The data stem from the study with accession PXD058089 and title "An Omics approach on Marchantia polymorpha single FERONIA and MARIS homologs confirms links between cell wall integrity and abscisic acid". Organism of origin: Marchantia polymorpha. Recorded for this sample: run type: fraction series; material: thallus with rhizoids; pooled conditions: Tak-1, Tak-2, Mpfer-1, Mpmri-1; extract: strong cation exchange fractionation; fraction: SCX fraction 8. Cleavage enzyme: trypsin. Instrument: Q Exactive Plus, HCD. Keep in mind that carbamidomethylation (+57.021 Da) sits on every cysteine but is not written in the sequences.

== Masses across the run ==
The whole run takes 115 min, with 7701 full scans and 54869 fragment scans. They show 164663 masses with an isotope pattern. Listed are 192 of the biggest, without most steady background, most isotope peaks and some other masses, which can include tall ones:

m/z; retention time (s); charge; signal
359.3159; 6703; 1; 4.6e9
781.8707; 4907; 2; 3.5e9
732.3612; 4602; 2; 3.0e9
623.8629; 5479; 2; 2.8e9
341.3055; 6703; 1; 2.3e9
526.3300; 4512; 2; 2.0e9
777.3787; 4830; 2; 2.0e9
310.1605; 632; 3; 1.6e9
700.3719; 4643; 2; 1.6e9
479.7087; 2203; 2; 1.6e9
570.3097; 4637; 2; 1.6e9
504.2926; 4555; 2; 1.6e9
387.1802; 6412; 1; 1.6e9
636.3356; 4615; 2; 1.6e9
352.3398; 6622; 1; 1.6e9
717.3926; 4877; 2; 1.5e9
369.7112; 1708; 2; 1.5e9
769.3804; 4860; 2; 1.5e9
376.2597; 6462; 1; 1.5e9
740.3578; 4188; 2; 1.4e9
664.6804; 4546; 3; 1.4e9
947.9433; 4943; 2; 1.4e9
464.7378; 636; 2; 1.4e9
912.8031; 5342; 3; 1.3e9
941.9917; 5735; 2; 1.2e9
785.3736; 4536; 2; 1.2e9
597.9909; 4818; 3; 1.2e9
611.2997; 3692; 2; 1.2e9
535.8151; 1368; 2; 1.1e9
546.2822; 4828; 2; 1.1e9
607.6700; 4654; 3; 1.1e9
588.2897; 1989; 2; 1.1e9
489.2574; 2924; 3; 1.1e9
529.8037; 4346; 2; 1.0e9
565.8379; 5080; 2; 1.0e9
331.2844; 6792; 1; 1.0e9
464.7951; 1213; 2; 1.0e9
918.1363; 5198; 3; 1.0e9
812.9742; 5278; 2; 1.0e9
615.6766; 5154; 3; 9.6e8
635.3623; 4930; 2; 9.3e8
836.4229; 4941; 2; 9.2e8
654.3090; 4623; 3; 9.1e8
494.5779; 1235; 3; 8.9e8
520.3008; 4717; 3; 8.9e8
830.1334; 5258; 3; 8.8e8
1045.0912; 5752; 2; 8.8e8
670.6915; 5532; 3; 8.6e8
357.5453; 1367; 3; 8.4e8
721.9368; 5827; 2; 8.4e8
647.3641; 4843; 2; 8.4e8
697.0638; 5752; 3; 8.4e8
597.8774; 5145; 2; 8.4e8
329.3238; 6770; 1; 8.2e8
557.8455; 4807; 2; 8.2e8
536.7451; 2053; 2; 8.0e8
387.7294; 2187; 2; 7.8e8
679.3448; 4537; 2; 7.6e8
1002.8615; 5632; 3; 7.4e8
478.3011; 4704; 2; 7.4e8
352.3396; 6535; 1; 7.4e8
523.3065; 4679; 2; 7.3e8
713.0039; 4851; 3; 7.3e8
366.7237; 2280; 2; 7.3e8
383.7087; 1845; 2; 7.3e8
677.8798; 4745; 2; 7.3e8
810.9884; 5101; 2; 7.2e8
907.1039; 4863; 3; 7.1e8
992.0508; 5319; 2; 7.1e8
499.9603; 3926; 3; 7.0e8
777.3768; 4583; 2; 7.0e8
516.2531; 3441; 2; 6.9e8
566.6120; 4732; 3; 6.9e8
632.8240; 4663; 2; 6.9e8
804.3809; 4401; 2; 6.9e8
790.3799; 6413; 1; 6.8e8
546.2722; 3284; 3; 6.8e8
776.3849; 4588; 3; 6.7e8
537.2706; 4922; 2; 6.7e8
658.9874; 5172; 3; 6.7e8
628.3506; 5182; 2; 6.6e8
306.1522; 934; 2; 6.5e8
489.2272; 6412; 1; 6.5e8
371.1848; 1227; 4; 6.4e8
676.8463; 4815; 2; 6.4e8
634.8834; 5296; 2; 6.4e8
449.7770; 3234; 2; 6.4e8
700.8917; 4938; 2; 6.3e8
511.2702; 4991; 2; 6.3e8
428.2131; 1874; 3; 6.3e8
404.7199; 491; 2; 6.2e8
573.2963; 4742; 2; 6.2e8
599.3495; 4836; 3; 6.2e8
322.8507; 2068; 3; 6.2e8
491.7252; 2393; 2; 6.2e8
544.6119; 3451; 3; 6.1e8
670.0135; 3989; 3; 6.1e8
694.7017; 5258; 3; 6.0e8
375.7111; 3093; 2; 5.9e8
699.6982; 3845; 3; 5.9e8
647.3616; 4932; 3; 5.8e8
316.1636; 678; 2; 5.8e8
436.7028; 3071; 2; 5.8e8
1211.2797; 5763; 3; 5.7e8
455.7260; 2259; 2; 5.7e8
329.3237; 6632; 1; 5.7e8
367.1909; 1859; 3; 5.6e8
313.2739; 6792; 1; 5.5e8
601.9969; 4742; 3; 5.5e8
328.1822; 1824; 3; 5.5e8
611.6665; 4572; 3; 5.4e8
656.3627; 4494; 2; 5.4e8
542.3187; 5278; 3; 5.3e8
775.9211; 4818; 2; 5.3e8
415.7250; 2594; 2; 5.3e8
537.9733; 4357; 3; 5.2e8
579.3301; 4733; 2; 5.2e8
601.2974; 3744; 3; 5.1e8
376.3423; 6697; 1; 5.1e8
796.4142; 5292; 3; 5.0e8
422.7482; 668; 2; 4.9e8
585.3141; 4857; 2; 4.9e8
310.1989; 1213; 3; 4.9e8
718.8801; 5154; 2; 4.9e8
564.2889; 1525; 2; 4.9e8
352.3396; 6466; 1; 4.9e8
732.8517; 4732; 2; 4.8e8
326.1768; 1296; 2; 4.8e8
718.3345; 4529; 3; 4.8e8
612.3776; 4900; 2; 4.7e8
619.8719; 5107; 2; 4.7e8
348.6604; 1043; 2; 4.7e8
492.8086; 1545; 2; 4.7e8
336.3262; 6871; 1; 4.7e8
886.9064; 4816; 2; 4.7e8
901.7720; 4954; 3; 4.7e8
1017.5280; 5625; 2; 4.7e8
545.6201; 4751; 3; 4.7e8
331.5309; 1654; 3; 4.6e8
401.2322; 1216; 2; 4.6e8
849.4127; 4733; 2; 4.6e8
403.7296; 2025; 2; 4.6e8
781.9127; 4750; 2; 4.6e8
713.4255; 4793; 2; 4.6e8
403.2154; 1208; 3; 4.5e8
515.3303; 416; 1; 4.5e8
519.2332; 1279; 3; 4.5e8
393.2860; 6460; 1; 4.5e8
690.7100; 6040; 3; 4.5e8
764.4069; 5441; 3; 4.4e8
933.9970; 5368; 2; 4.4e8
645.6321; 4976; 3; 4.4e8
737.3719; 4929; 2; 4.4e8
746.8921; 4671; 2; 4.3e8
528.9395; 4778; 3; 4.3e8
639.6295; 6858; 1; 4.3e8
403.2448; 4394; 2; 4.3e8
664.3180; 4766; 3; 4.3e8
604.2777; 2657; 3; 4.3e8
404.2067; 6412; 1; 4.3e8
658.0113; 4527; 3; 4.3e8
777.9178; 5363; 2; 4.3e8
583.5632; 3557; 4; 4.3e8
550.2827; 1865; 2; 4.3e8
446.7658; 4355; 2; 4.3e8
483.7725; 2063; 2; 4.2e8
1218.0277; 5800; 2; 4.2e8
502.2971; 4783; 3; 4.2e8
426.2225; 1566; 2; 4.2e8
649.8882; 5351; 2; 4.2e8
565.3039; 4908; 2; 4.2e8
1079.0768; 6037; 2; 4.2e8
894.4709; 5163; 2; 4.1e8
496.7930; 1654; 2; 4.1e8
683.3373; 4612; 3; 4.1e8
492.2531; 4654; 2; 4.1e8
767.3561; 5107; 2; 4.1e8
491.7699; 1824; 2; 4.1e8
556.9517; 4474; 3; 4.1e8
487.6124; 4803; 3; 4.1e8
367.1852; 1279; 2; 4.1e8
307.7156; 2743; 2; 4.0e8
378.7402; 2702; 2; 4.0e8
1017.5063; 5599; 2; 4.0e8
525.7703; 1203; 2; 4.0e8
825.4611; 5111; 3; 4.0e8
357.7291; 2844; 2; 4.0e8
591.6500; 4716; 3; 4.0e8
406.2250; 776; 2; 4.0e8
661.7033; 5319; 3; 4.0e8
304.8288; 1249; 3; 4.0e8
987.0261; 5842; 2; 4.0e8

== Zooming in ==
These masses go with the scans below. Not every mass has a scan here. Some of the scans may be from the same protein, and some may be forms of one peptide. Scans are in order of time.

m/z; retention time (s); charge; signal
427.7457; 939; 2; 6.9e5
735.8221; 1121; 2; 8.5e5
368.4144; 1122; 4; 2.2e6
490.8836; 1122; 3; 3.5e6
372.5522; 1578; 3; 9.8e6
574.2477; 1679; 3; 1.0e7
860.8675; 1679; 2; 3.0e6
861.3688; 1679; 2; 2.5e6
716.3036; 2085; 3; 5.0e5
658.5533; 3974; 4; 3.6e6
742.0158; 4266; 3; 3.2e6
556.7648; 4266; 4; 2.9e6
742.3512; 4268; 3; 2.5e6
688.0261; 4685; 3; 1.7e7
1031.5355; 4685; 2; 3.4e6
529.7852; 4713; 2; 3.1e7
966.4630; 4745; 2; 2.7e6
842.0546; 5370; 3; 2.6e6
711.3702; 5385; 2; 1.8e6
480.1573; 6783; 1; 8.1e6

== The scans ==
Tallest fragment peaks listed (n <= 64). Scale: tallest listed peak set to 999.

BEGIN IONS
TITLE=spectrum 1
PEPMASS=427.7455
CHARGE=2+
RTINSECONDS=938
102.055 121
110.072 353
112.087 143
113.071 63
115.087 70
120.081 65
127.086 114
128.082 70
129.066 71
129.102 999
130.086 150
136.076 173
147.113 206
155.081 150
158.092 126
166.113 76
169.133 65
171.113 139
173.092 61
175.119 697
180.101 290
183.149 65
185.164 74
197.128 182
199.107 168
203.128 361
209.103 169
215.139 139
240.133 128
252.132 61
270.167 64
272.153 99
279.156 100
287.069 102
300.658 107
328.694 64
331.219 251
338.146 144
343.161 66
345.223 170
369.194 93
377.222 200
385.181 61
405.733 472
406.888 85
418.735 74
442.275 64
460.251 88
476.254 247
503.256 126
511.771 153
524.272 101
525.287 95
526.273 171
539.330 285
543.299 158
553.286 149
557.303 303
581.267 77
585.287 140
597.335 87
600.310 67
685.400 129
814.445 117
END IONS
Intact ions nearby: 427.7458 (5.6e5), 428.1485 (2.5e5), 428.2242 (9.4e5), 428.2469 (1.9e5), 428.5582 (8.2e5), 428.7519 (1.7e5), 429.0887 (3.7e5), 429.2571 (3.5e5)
Peptide: TPLPDRR
Probability: 0.98
Protein: Uncharacterized protein (AXG93_3911s1270, A0A176W4Q3)
Peak assignments: y1 175.119, y2 331.219, y4 543.299, y4++ 272.153, y5++ 328.694, y6++ 377.222, b2 199.107, b5 524.272, y1-NH3 158.092, y4-H2O 525.287, y4-NH3 526.273, a2 171.113, imm R-NH3 112.087
Looks chimeric with: LM[Oxidation]AHEKPDVAR (3+), giving y3 345.223, y4 460.251, y5 557.303, y6 685.400, y7 814.445

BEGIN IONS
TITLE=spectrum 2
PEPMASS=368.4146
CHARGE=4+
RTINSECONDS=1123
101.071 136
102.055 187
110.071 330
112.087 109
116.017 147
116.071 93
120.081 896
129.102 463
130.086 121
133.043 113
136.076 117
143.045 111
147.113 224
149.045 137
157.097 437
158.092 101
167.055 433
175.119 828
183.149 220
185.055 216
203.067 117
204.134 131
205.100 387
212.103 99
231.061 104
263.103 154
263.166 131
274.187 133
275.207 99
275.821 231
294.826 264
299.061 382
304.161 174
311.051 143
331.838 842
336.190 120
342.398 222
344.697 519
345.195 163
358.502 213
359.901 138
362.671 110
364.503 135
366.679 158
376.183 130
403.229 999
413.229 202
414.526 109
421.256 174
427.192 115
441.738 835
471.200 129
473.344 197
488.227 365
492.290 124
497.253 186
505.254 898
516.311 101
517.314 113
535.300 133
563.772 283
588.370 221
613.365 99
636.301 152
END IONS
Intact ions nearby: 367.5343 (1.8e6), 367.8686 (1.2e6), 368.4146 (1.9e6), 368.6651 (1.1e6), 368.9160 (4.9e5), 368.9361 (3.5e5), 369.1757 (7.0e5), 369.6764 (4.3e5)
Peptide: NDDDEGHYRPPR
Probability: 0.90
Protein: EndoU domain-containing protein (Mp_5g04160, A0AAF6BET0)
Peak assignments: y1 175.119, y4++ 263.166, y5++ 344.697, y6++ 413.229, y6+++ 275.821, y7++ 441.738, y7+++ 294.826, y9++ 563.772, y9+++ 376.183, y10+++ 414.526, y1-NH3 158.092, y8-H2O++ 497.253, imm E 102.055, imm H 110.071, imm R-NH3 112.087, imm Y 136.076
Looks chimeric with: KAQCPIVER (3+), giving y2 304.161, y3 403.229, b4 488.227, y4 516.311, y5 613.365

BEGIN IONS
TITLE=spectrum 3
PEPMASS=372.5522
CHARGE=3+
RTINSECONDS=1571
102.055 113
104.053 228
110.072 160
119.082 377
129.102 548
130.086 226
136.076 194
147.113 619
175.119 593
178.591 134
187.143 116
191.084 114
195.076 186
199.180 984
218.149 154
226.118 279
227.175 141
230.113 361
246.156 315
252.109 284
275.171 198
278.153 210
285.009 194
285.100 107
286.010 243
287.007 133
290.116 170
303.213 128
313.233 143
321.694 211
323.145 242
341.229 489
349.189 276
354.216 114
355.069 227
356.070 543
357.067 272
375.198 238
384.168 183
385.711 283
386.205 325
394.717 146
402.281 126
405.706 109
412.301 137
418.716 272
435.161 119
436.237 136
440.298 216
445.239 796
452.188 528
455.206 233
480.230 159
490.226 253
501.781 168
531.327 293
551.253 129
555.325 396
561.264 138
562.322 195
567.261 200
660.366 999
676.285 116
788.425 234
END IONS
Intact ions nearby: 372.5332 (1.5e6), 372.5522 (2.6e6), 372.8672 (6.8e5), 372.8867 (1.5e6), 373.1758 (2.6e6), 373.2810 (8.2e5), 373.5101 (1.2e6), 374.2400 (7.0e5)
Peptide: LITQEEVKR
Probability: 0.99
Protein: Uncharacterized protein (AXG93_3911s1270, A0A176W4Q3)
Peak assignments: y1 175.119, y2 303.213, y3 402.281, y4 531.327, y5 660.366, y6 788.425, y6++ 394.717, y7++ 445.239, y8++ 501.781, b2 227.175, y6-H2O++ 385.711, y6-NH3++ 386.205, y7-H2O++ 436.237, a2 199.180, imm E 102.055
Looks chimeric with: NHAEVSMAMK (3+), giving y1 147.113, b2 252.109, y2 278.153, b3 323.145, y3 349.189, b4 452.188, y4 480.230, b5 551.253, y5 567.261

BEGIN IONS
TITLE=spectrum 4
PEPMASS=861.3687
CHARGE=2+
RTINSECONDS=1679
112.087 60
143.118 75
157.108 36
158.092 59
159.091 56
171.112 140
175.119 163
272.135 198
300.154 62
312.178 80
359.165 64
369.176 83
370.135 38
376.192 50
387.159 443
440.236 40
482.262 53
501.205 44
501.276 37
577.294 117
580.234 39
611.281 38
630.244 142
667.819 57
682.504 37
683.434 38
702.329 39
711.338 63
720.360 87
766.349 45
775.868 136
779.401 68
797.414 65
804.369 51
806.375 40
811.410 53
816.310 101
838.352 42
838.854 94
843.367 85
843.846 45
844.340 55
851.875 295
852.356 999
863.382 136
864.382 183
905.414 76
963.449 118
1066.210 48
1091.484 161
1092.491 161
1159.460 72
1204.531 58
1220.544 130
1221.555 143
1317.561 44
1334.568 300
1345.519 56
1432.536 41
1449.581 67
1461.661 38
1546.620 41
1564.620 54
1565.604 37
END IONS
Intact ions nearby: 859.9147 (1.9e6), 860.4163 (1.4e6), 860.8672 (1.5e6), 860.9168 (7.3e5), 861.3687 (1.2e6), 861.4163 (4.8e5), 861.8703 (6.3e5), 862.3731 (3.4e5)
Peptide: RDDNEGETGNAWSGGR picked at isotope +1
Probability: 0.99
Protein: EndoU domain-containing protein (Mp_5g04160, A0AAF6BET0)
Peak assignments: y1 175.119, y4 376.192, y8 804.369, y9 905.414, y11 1091.484, y12 1220.544, y13 1334.568, y14 1449.581, y15 1564.620, b2 272.135, b3 387.159, b4 501.205, b5 630.244, b7 816.310, b11 1159.460, b11++ 580.234, b12 1345.519, b15 1546.620, y1-H2O 157.108, y1-NH3 158.092, y13-NH3 1317.561, b3-NH3 370.135, a3 359.165, prec-NH3++ 852.356, imm R-NH3 112.087, imm W 159.091, y11 isotope 1092.491, y12 isotope 1221.555

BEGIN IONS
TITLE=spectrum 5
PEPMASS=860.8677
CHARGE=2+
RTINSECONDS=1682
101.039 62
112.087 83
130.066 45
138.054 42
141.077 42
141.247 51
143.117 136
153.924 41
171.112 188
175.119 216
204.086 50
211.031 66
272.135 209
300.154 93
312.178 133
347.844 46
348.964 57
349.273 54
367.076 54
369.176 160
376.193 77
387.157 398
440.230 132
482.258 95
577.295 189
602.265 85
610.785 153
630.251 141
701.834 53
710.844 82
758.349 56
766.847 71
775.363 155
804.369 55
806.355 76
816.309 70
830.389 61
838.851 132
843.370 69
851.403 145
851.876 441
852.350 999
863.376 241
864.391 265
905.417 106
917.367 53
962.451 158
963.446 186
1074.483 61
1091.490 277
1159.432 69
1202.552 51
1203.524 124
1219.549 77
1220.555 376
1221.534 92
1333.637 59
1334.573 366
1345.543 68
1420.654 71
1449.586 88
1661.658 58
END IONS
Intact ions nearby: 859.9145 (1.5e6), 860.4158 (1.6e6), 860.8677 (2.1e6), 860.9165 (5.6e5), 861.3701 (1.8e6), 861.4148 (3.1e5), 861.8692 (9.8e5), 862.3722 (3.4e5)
Peptide: RDDNEGETGNAWSGGR
Probability: 0.90
Protein: EndoU domain-containing protein (Mp_5g04160, A0AAF6BET0)
Peak assignments: y1 175.119, y4 376.193, y8 804.369, y9 905.417, y11 1091.490, y13 1334.573, y14 1449.586, b2 272.135, b3 387.157, b5 630.251, b7 816.309, b8 917.367, b12 1345.543, y12-NH3 1203.524, y12-NH3++ 602.265, prec-H2O++ 851.876, prec-NH3++ 852.350, imm R-NH3 112.087

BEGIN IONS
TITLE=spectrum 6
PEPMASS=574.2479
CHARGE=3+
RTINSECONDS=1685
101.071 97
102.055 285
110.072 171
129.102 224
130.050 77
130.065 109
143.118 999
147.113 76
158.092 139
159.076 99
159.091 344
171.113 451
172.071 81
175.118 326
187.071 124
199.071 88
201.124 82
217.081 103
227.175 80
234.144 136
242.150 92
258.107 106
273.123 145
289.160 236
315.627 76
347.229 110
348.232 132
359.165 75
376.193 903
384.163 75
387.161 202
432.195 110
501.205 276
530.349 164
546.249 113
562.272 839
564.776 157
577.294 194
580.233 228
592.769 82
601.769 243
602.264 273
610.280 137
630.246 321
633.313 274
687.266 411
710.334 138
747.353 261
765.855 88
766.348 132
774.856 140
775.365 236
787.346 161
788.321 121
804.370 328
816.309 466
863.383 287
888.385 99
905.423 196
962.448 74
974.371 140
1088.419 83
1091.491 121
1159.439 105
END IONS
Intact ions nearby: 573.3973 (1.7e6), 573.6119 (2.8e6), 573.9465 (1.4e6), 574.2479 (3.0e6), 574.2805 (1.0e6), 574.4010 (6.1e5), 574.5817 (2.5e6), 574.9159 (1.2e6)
The same neutral mass as scan 5, at another charge and at about the same time. The peaks in common include scan 5's b3, b5, b7, y1, y4, y8, y9 and y11.
Peptide: RDDNEGETGNAWSGGR
Probability: 0.99
Protein: EndoU domain-containing protein (Mp_5g04160, A0AAF6BET0)
Peak assignments: y1 175.118, y3 289.160, y4 376.193, y5 562.272, y6 633.313, y7 747.353, y8 804.370, y9 905.423, y11 1091.491, y11++ 546.249, b3 387.161, b4 501.205, b5 630.246, b5++ 315.627, b6 687.266, b7 816.309, b9 974.371, b10 1088.419, b11++ 580.233, y1-NH3 158.092, y5-NH3++ 273.123, y8-NH3 787.346, y9-NH3 888.385, y12-H2O++ 601.769, a3 359.165, int(TG) 159.076, int(GN) 172.071, int(EG) 187.071, imm E 102.055, imm W 159.091

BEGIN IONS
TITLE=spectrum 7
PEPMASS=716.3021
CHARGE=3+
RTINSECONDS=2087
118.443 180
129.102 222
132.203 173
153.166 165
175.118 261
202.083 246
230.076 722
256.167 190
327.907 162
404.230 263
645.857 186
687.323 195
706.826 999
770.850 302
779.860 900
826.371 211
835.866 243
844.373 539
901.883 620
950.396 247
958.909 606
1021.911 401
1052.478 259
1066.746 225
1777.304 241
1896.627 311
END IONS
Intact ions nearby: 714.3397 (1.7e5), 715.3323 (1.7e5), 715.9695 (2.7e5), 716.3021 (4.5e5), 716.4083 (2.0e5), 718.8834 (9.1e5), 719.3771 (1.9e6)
Peptide: NDNDEEGGNENVWNNNRR picked at isotope +1
Probability: 0.90
Protein: EndoU domain-containing protein (Mp_5g04160, A0AAF6BET0)
Peak assignments: y1 175.118, y13++ 779.860, y14++ 844.373, y15++ 901.883, y16++ 958.909, b2 230.076, y12-NH3++ 706.826, y13-H2O++ 770.850, y14-NH3++ 835.866, y16-NH3++ 950.396, a2 202.083

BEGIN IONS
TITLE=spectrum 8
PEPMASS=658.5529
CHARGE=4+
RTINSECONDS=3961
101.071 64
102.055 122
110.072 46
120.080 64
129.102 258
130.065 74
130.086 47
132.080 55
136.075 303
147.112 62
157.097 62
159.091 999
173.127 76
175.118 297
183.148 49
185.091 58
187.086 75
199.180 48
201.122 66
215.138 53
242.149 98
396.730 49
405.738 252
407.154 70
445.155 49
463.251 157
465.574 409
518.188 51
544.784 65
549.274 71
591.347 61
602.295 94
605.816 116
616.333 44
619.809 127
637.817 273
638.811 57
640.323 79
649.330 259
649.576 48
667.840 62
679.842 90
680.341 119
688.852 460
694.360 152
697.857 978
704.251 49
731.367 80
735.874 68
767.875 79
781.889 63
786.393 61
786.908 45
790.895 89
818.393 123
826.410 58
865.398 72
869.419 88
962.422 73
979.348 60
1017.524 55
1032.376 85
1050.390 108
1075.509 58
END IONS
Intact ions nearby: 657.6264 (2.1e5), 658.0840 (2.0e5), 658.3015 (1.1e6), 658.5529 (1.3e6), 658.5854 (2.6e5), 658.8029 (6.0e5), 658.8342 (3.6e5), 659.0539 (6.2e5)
Peptide: QDYQADEEAWPSLGDDERPPRR picked at isotope +1
Probability: 0.90
Protein: EndoU domain-containing protein (Mp_5g04160, A0AAF6BET0)
Peak assignments: y1 175.118, y6++ 405.738, y7++ 463.251, y9++ 549.274, y10++ 605.816, y11++ 649.330, y12++ 697.857, y12+++ 465.574, y13++ 790.895, y14++ 826.410, b3 407.154, b8 979.348, b9 1050.390, y6-H2O++ 396.730, y11-H2O++ 640.323, y12-H2O++ 688.852, y13-H2O++ 781.889, b4-NH3 518.188, b6-NH3 704.251, b9-H2O 1032.376, a1 101.071, int(PS-CO) 157.097, int(SL-CO) 173.127, int(PS) 185.091, int(SL) 201.122, int(ADEE) 445.155, imm E 102.055, imm Y 136.075, imm W 159.091

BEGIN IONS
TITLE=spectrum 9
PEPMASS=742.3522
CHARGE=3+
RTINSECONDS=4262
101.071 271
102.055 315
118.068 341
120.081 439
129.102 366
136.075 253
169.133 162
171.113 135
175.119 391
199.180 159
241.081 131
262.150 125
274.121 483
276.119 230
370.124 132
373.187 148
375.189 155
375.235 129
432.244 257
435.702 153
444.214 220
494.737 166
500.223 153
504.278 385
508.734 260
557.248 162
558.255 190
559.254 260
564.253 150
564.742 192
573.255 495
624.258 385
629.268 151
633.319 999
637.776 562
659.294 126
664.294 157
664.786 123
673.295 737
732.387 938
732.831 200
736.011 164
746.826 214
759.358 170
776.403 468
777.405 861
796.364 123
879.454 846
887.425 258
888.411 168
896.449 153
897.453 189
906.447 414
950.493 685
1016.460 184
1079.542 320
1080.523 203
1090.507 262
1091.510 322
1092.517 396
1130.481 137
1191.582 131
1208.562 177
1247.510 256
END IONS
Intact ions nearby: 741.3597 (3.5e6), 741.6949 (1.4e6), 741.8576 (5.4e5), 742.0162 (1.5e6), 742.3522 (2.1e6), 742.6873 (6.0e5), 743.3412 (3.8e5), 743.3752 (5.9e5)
Peptide: KSREEEQEEEAFVEEISR picked at isotope +1
Probability: 0.99
Protein: EndoU domain-containing protein (Mp_5g04160, A0AAF6BET0)
Peak assignments: y1 175.119, y2 262.150, y3 375.235, y4 504.278, y5 633.319, y6 732.387, y7 879.454, y8 950.493, y9 1079.542, b6 759.358, b7 887.425, b7++ 444.214, b8 1016.460, b8++ 508.734, b9++ 573.255, b10++ 637.776, b11++ 673.295, b12++ 746.826, b13++ 796.364, b7-NH3++ 435.702, b8-NH3++ 500.223, b9-H2O++ 564.253, b9-NH3++ 564.742, b10-NH3++ 629.268, b11-H2O++ 664.294, b11-NH3++ 664.786, prec-H2O+++ 736.011, imm Q 101.071, imm E 102.055, imm F 120.081

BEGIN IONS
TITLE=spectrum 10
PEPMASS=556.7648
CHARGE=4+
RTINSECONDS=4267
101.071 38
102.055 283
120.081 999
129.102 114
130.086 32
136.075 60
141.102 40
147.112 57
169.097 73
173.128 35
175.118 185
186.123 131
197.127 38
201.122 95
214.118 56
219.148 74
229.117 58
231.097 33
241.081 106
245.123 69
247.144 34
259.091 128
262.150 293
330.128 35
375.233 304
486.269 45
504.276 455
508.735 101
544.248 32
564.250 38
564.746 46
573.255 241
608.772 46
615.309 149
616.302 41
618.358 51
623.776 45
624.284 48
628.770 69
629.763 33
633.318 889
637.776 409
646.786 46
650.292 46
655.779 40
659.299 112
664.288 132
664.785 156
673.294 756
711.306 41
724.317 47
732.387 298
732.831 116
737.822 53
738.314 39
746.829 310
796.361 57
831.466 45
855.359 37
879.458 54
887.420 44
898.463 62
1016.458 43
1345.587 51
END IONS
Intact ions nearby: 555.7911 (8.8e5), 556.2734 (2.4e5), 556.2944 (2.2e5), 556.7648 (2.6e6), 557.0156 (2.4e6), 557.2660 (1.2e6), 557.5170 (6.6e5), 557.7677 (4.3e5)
Peptide: KSREEEQEEEAFVEEISR
Probability: 0.99
Protein: EndoU domain-containing protein (Mp_5g04160, A0AAF6BET0)
Peak assignments: y1 175.118, y2 262.150, y3 375.233, y4 504.276, y5 633.318, y6 732.387, y7 879.458, b7 887.420, b8 1016.458, b8++ 508.735, b9++ 573.255, b10++ 637.776, b11 1345.587, b11++ 673.294, b12++ 746.829, b13++ 796.361, y2-NH3 245.123, y4-H2O 486.269, y5-H2O 615.309, b9-H2O++ 564.250, b9-NH3++ 564.746, b10-H2O++ 628.770, b11-H2O++ 664.288, b11-NH3++ 664.785, b12-H2O++ 737.822, b12-NH3++ 738.314, int(IS-CO) 173.128, int(IS) 201.122, int(FV-CO) 219.148, int(VE) 229.117, int(EE-CO) 231.097, int(EE-H2O) 241.081, int(FV) 247.144, int(EE) 259.091, int(EEA) 330.128, imm Q 101.071, imm E 102.055, imm F 120.081

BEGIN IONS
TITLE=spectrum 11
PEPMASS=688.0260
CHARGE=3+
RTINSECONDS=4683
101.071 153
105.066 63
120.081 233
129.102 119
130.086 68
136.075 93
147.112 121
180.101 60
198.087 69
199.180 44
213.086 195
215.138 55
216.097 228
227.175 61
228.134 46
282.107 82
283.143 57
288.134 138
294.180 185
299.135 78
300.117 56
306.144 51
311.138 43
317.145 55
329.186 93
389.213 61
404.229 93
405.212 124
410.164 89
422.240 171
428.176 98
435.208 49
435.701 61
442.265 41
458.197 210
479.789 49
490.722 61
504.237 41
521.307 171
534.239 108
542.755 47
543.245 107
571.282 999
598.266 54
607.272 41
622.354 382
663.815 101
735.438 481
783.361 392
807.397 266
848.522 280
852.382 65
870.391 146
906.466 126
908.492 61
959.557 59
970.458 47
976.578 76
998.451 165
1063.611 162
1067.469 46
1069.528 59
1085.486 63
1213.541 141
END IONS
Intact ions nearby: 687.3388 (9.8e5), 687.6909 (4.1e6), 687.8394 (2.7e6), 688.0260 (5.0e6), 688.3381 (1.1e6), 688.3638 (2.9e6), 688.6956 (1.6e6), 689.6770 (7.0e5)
Peptide: RGDELPDSQSQLLTVQFK picked at isotope +1
Probability: 0.99
Protein: EndoU domain-containing protein (Mp_5g04160, A0AAF6BET0)
Peak assignments: y1 147.112, y2 294.180, y3 422.240, y4 521.307, y5 622.354, y6 735.438, y7 848.522, y8 976.578, y9 1063.611, b4 458.197, b5 571.282, b7 783.361, b8 870.391, b8++ 435.701, b9 998.451, b10 1085.486, b10++ 543.245, b11 1213.541, b11++ 607.272, b12++ 663.815, y1-H2O 129.102, y1-NH3 130.086, y3-H2O 404.229, y3-NH3 405.212, y8-NH3 959.557, y8-H2O++ 479.789, b8-H2O 852.382, b9-H2O++ 490.722, b10-H2O 1067.469, b10-H2O++ 534.239, b11-H2O++ 598.266, a9 970.458, int(SQ-H2O) 198.087, int(LL-CO) 199.180, int(PD) 213.086, int(LT) 215.138, int(SQ) 216.097, int(LL) 227.175, int(VQ) 228.134, int(PDS-H2O) 282.107, int(PDS) 300.117, int(PDSQ) 428.176, int(SQLL) 442.265, imm Q 101.071, imm F 120.081

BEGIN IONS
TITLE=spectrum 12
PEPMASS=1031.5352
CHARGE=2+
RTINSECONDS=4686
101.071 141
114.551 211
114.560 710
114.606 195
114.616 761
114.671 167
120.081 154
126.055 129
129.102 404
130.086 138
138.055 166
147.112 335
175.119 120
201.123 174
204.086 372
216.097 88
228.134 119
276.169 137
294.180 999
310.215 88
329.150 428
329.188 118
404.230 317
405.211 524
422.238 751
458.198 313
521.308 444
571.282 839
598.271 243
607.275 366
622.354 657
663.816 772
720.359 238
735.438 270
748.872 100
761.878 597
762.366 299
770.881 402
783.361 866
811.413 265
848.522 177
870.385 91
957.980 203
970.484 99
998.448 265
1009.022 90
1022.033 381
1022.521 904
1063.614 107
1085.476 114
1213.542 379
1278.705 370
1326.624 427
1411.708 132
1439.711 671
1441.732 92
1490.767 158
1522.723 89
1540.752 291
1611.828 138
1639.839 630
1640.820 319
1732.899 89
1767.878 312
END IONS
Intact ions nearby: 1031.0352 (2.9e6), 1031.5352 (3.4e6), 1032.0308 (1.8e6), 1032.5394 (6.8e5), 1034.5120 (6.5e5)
Peptide: RGDELPDSQSQLLTVQFK picked at isotope +1
Probability: 0.99
Protein: EndoU domain-containing protein (Mp_5g04160, A0AAF6BET0)
Peak assignments: y1 147.112, y2 294.180, y3 422.238, y4 521.308, y5 622.354, y6 735.438, y7 848.522, y9 1063.614, y11 1278.705, y13 1490.767, y15 1732.899, b4 458.198, b5 571.282, b7 783.361, b8 870.385, b9 998.448, b10 1085.476, b11 1213.542, b11++ 607.275, b12 1326.624, b12++ 663.816, b13 1439.711, b13++ 720.359, b14 1540.752, b14++ 770.881, b15 1639.839, b16 1767.878, b17++ 957.980, y1-H2O 129.102, y1-NH3 130.086, y2-H2O 276.169, y3-H2O 404.230, y3-NH3 405.211, b11-H2O++ 598.271, b14-H2O++ 761.878, b14-NH3++ 762.366, b15-H2O++ 811.413, a13 1411.708, a15 1611.828, prec-H2O++ 1022.033, prec-NH3++ 1022.521, int(TV) 201.123, int(SQ) 216.097, int(VQ) 228.134, imm Q 101.071, imm F 120.081

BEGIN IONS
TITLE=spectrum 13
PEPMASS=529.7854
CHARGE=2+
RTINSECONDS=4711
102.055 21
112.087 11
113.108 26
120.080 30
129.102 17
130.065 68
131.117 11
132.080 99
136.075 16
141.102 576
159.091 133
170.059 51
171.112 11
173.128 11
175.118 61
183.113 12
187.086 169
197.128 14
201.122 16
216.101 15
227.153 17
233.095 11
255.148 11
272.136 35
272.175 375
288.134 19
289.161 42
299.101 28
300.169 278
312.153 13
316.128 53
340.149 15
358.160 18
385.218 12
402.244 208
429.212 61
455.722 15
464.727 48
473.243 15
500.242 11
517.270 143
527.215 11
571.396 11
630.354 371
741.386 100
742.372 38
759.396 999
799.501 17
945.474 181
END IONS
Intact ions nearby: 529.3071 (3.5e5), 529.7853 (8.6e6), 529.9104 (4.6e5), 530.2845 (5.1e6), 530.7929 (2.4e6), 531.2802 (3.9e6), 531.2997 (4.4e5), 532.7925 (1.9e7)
Peptide: LWELDINR
Probability: 0.99
Protein: EndoU domain-containing protein (Mp_5g04160, A0AAF6BET0)
Peak assignments: y1 175.118, y2 289.161, y3 402.244, y4 517.270, y5 630.354, y6 759.396, y7 945.474, y7++ 473.243, b2 300.169, b3 429.212, y2-NH3 272.136, y3-NH3 385.218, y4-NH3 500.242, y6-H2O 741.386, y6-NH3 742.372, y7-NH3++ 464.727, a2 272.175, int(WE-CO) 288.134, int(WE) 316.128, int(ELD-H2O) 340.149, int(ELD) 358.160, imm E 102.055, imm R-NH3 112.087, imm W 159.091

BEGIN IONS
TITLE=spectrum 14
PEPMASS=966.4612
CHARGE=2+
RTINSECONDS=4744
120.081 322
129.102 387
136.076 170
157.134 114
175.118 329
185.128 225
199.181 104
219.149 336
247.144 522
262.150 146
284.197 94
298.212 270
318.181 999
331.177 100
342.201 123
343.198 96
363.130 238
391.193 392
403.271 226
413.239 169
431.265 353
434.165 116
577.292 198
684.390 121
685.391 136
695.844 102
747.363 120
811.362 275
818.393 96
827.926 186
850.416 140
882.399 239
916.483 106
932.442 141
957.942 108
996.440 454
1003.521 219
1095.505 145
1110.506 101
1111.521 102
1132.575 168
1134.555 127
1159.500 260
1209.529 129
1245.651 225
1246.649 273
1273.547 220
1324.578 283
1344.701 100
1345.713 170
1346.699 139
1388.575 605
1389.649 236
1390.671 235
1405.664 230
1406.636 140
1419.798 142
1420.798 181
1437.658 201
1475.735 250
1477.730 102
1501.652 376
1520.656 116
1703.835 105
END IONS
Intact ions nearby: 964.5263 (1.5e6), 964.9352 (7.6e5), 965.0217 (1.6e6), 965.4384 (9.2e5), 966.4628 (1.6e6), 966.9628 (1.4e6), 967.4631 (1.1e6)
Peptide: FVALLDNYNASM[Oxidation]SVSER
Probability: 0.99
Protein: EndoU domain-containing protein (Mp_5g04160, A0AAF6BET0)
Peak assignments: y1 175.118, y3 391.193, y5 577.292, y7 811.362, y8 882.399, y9 996.440, y10 1159.500, y11 1273.547, y12 1388.575, y13 1501.652, b2 247.144, b3 318.181, b4 431.265, y7-CH4SO 747.363, y8-CH4SO 818.393, y9-CH4SO 932.442, y10-CH4SO 1095.505, y12-CH4SO 1324.578, y13-CH4SO 1437.658, b14-CH4SO 1477.730, a2 219.149, a4 403.271, prec-NH3++ 957.942, int(AL-CO) 157.134, int(AL) 185.128, int(VAL) 284.197, int(ALL) 298.212, int(LLD) 342.201, int(ALLD) 413.239, imm F 120.081, imm Y 136.076

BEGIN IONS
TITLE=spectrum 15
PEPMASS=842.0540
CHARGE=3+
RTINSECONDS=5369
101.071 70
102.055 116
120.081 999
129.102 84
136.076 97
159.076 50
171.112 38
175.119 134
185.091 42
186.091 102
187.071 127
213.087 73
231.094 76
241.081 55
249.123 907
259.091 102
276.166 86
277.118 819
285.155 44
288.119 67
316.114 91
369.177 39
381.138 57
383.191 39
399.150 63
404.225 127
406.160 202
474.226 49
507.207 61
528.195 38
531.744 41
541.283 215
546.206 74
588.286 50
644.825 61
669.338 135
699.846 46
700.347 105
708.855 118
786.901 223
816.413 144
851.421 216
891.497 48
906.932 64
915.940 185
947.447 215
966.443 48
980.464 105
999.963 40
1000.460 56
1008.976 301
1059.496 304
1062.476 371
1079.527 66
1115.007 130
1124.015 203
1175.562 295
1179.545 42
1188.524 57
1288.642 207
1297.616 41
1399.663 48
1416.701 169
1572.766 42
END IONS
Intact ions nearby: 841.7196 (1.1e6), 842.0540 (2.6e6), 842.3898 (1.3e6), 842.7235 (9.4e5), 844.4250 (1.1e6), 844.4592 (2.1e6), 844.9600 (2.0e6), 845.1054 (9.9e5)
Peptide: FEETGEEEGVQLLDMFQHQTR picked at isotope +1
Probability: 0.99
Protein: Uncharacterized protein (AXG93_3911s1270, A0A176W4Q3)
Peak assignments: y1 175.119, y2 276.166, y3 404.225, y4 541.283, y5 669.338, y6 816.413, y7 947.447, y7++ 474.226, y8 1062.476, y8++ 531.744, y9 1175.562, y9++ 588.286, y10 1288.642, y10++ 644.825, y11 1416.701, y11++ 708.855, y13++ 786.901, y14++ 851.421, y15++ 915.940, y16++ 980.464, y17++ 1008.976, y18++ 1059.496, y19++ 1124.015, b2 277.118, b3 406.160, b4 507.207, y11-NH3 1399.663, y11-H2O++ 699.846, y11-NH3++ 700.347, y15-H2O++ 906.932, y17-H2O++ 999.963, y17-NH3++ 1000.460, y19-H2O++ 1115.007, y20-H2O++ 1179.545, a2 249.123, int(TG) 159.076, int(GE) 187.071, int(EE-H2O) 241.081, int(EE) 259.091, int(GVQ) 285.155, int(ETG) 288.119, int(GEE) 316.114, imm Q 101.071, imm E 102.055, imm F 120.081

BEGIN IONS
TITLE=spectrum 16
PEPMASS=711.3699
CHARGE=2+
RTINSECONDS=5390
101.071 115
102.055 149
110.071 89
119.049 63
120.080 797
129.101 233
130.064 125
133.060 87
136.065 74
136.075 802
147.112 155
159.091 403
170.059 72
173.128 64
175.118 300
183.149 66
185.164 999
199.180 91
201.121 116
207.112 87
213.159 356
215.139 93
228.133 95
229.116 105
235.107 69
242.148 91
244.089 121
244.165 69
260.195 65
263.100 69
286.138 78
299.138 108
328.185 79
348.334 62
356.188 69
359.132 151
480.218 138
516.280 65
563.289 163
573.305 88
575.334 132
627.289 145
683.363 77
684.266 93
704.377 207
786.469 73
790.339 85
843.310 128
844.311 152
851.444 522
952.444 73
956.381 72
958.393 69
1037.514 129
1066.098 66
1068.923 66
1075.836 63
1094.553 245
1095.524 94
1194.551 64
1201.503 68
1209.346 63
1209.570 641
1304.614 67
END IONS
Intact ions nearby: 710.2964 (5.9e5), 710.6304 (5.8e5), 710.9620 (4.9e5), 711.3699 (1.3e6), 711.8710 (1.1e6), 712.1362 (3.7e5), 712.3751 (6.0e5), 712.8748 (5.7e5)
Peptide: VLDGWFESDILK
Probability: 0.99
Protein: Amine oxidase domain-containing protein (Mp_1g11840, A0AAF6AP56)
Peak assignments: y1 147.112, y2 260.195, y5 575.334, y6 704.377, y7 851.444, y8 1037.514, y9 1094.553, y10 1209.570, b2 213.159, b3 328.185, y1-H2O 129.101, a2 185.164, int(LD-CO) 201.121, int(LD) 229.116, int(LDG) 286.138, int(DGW) 359.132, imm E 102.055, imm F 120.080, imm W 159.091

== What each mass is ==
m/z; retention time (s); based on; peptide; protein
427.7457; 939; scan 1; TPLPDRR; Uncharacterized protein (A0A176W4Q3)
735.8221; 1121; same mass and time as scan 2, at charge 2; NDDDEGHYRPPR; EndoU domain-containing protein (A0AAF6BET0)
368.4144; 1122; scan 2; NDDDEGHYRPPR; EndoU domain-containing protein (A0AAF6BET0)
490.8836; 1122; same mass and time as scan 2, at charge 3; NDDDEGHYRPPR; EndoU domain-containing protein (A0AAF6BET0)
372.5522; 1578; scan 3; LITQEEVKR; Uncharacterized protein (A0A176W4Q3)
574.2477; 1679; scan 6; RDDNEGETGNAWSGGR; EndoU domain-containing protein (A0AAF6BET0)
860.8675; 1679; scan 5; RDDNEGETGNAWSGGR; EndoU domain-containing protein (A0AAF6BET0)
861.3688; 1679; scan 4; RDDNEGETGNAWSGGR picked at isotope +1; EndoU domain-containing protein (A0AAF6BET0)
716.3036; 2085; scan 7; NDNDEEGGNENVWNNNRR picked at isotope +1; EndoU domain-containing protein (A0AAF6BET0)
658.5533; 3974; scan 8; QDYQADEEAWPSLGDDERPPRR picked at isotope +1; EndoU domain-containing protein (A0AAF6BET0)
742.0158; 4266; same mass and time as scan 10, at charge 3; KSREEEQEEEAFVEEISR; EndoU domain-containing protein (A0AAF6BET0)
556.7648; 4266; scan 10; KSREEEQEEEAFVEEISR; EndoU domain-containing protein (A0AAF6BET0)
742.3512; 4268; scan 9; KSREEEQEEEAFVEEISR picked at isotope +1; EndoU domain-containing protein (A0AAF6BET0)
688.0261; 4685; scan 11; RGDELPDSQSQLLTVQFK picked at isotope +1; EndoU domain-containing protein (A0AAF6BET0)
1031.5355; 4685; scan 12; RGDELPDSQSQLLTVQFK picked at isotope +1; EndoU domain-containing protein (A0AAF6BET0)
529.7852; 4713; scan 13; LWELDINR; EndoU domain-containing protein (A0AAF6BET0)
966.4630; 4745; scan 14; FVALLDNYNASM[Oxidation]SVSER; EndoU domain-containing protein (A0AAF6BET0)
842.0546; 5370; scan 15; FEETGEEEGVQLLDMFQHQTR picked at isotope +1; Uncharacterized protein (A0A176W4Q3)
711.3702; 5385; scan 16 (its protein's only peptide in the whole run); VLDGWFESDILK; Amine oxidase domain-containing protein (A0AAF6AP56) (rests on one peptide)
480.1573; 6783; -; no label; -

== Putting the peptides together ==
- Scans 1, 3 and 15: 3 peptides of Uncharacterized protein (AXG93_3911s1270, A0A176W4Q3). These scans cover residues 150-156, 412-432 and 573-581 of its 669 residues.
- Scans 2, 4, 5, 6, 7, 8, 9, 10, 11, 12, 13 and 14: 8 peptides of EndoU domain-containing protein (Mp_5g04160, A0AAF6BET0). These scans cover residues 28-45, 47-74, 94-115, 217-224, 269-303 and 398-415 of its 480 residues.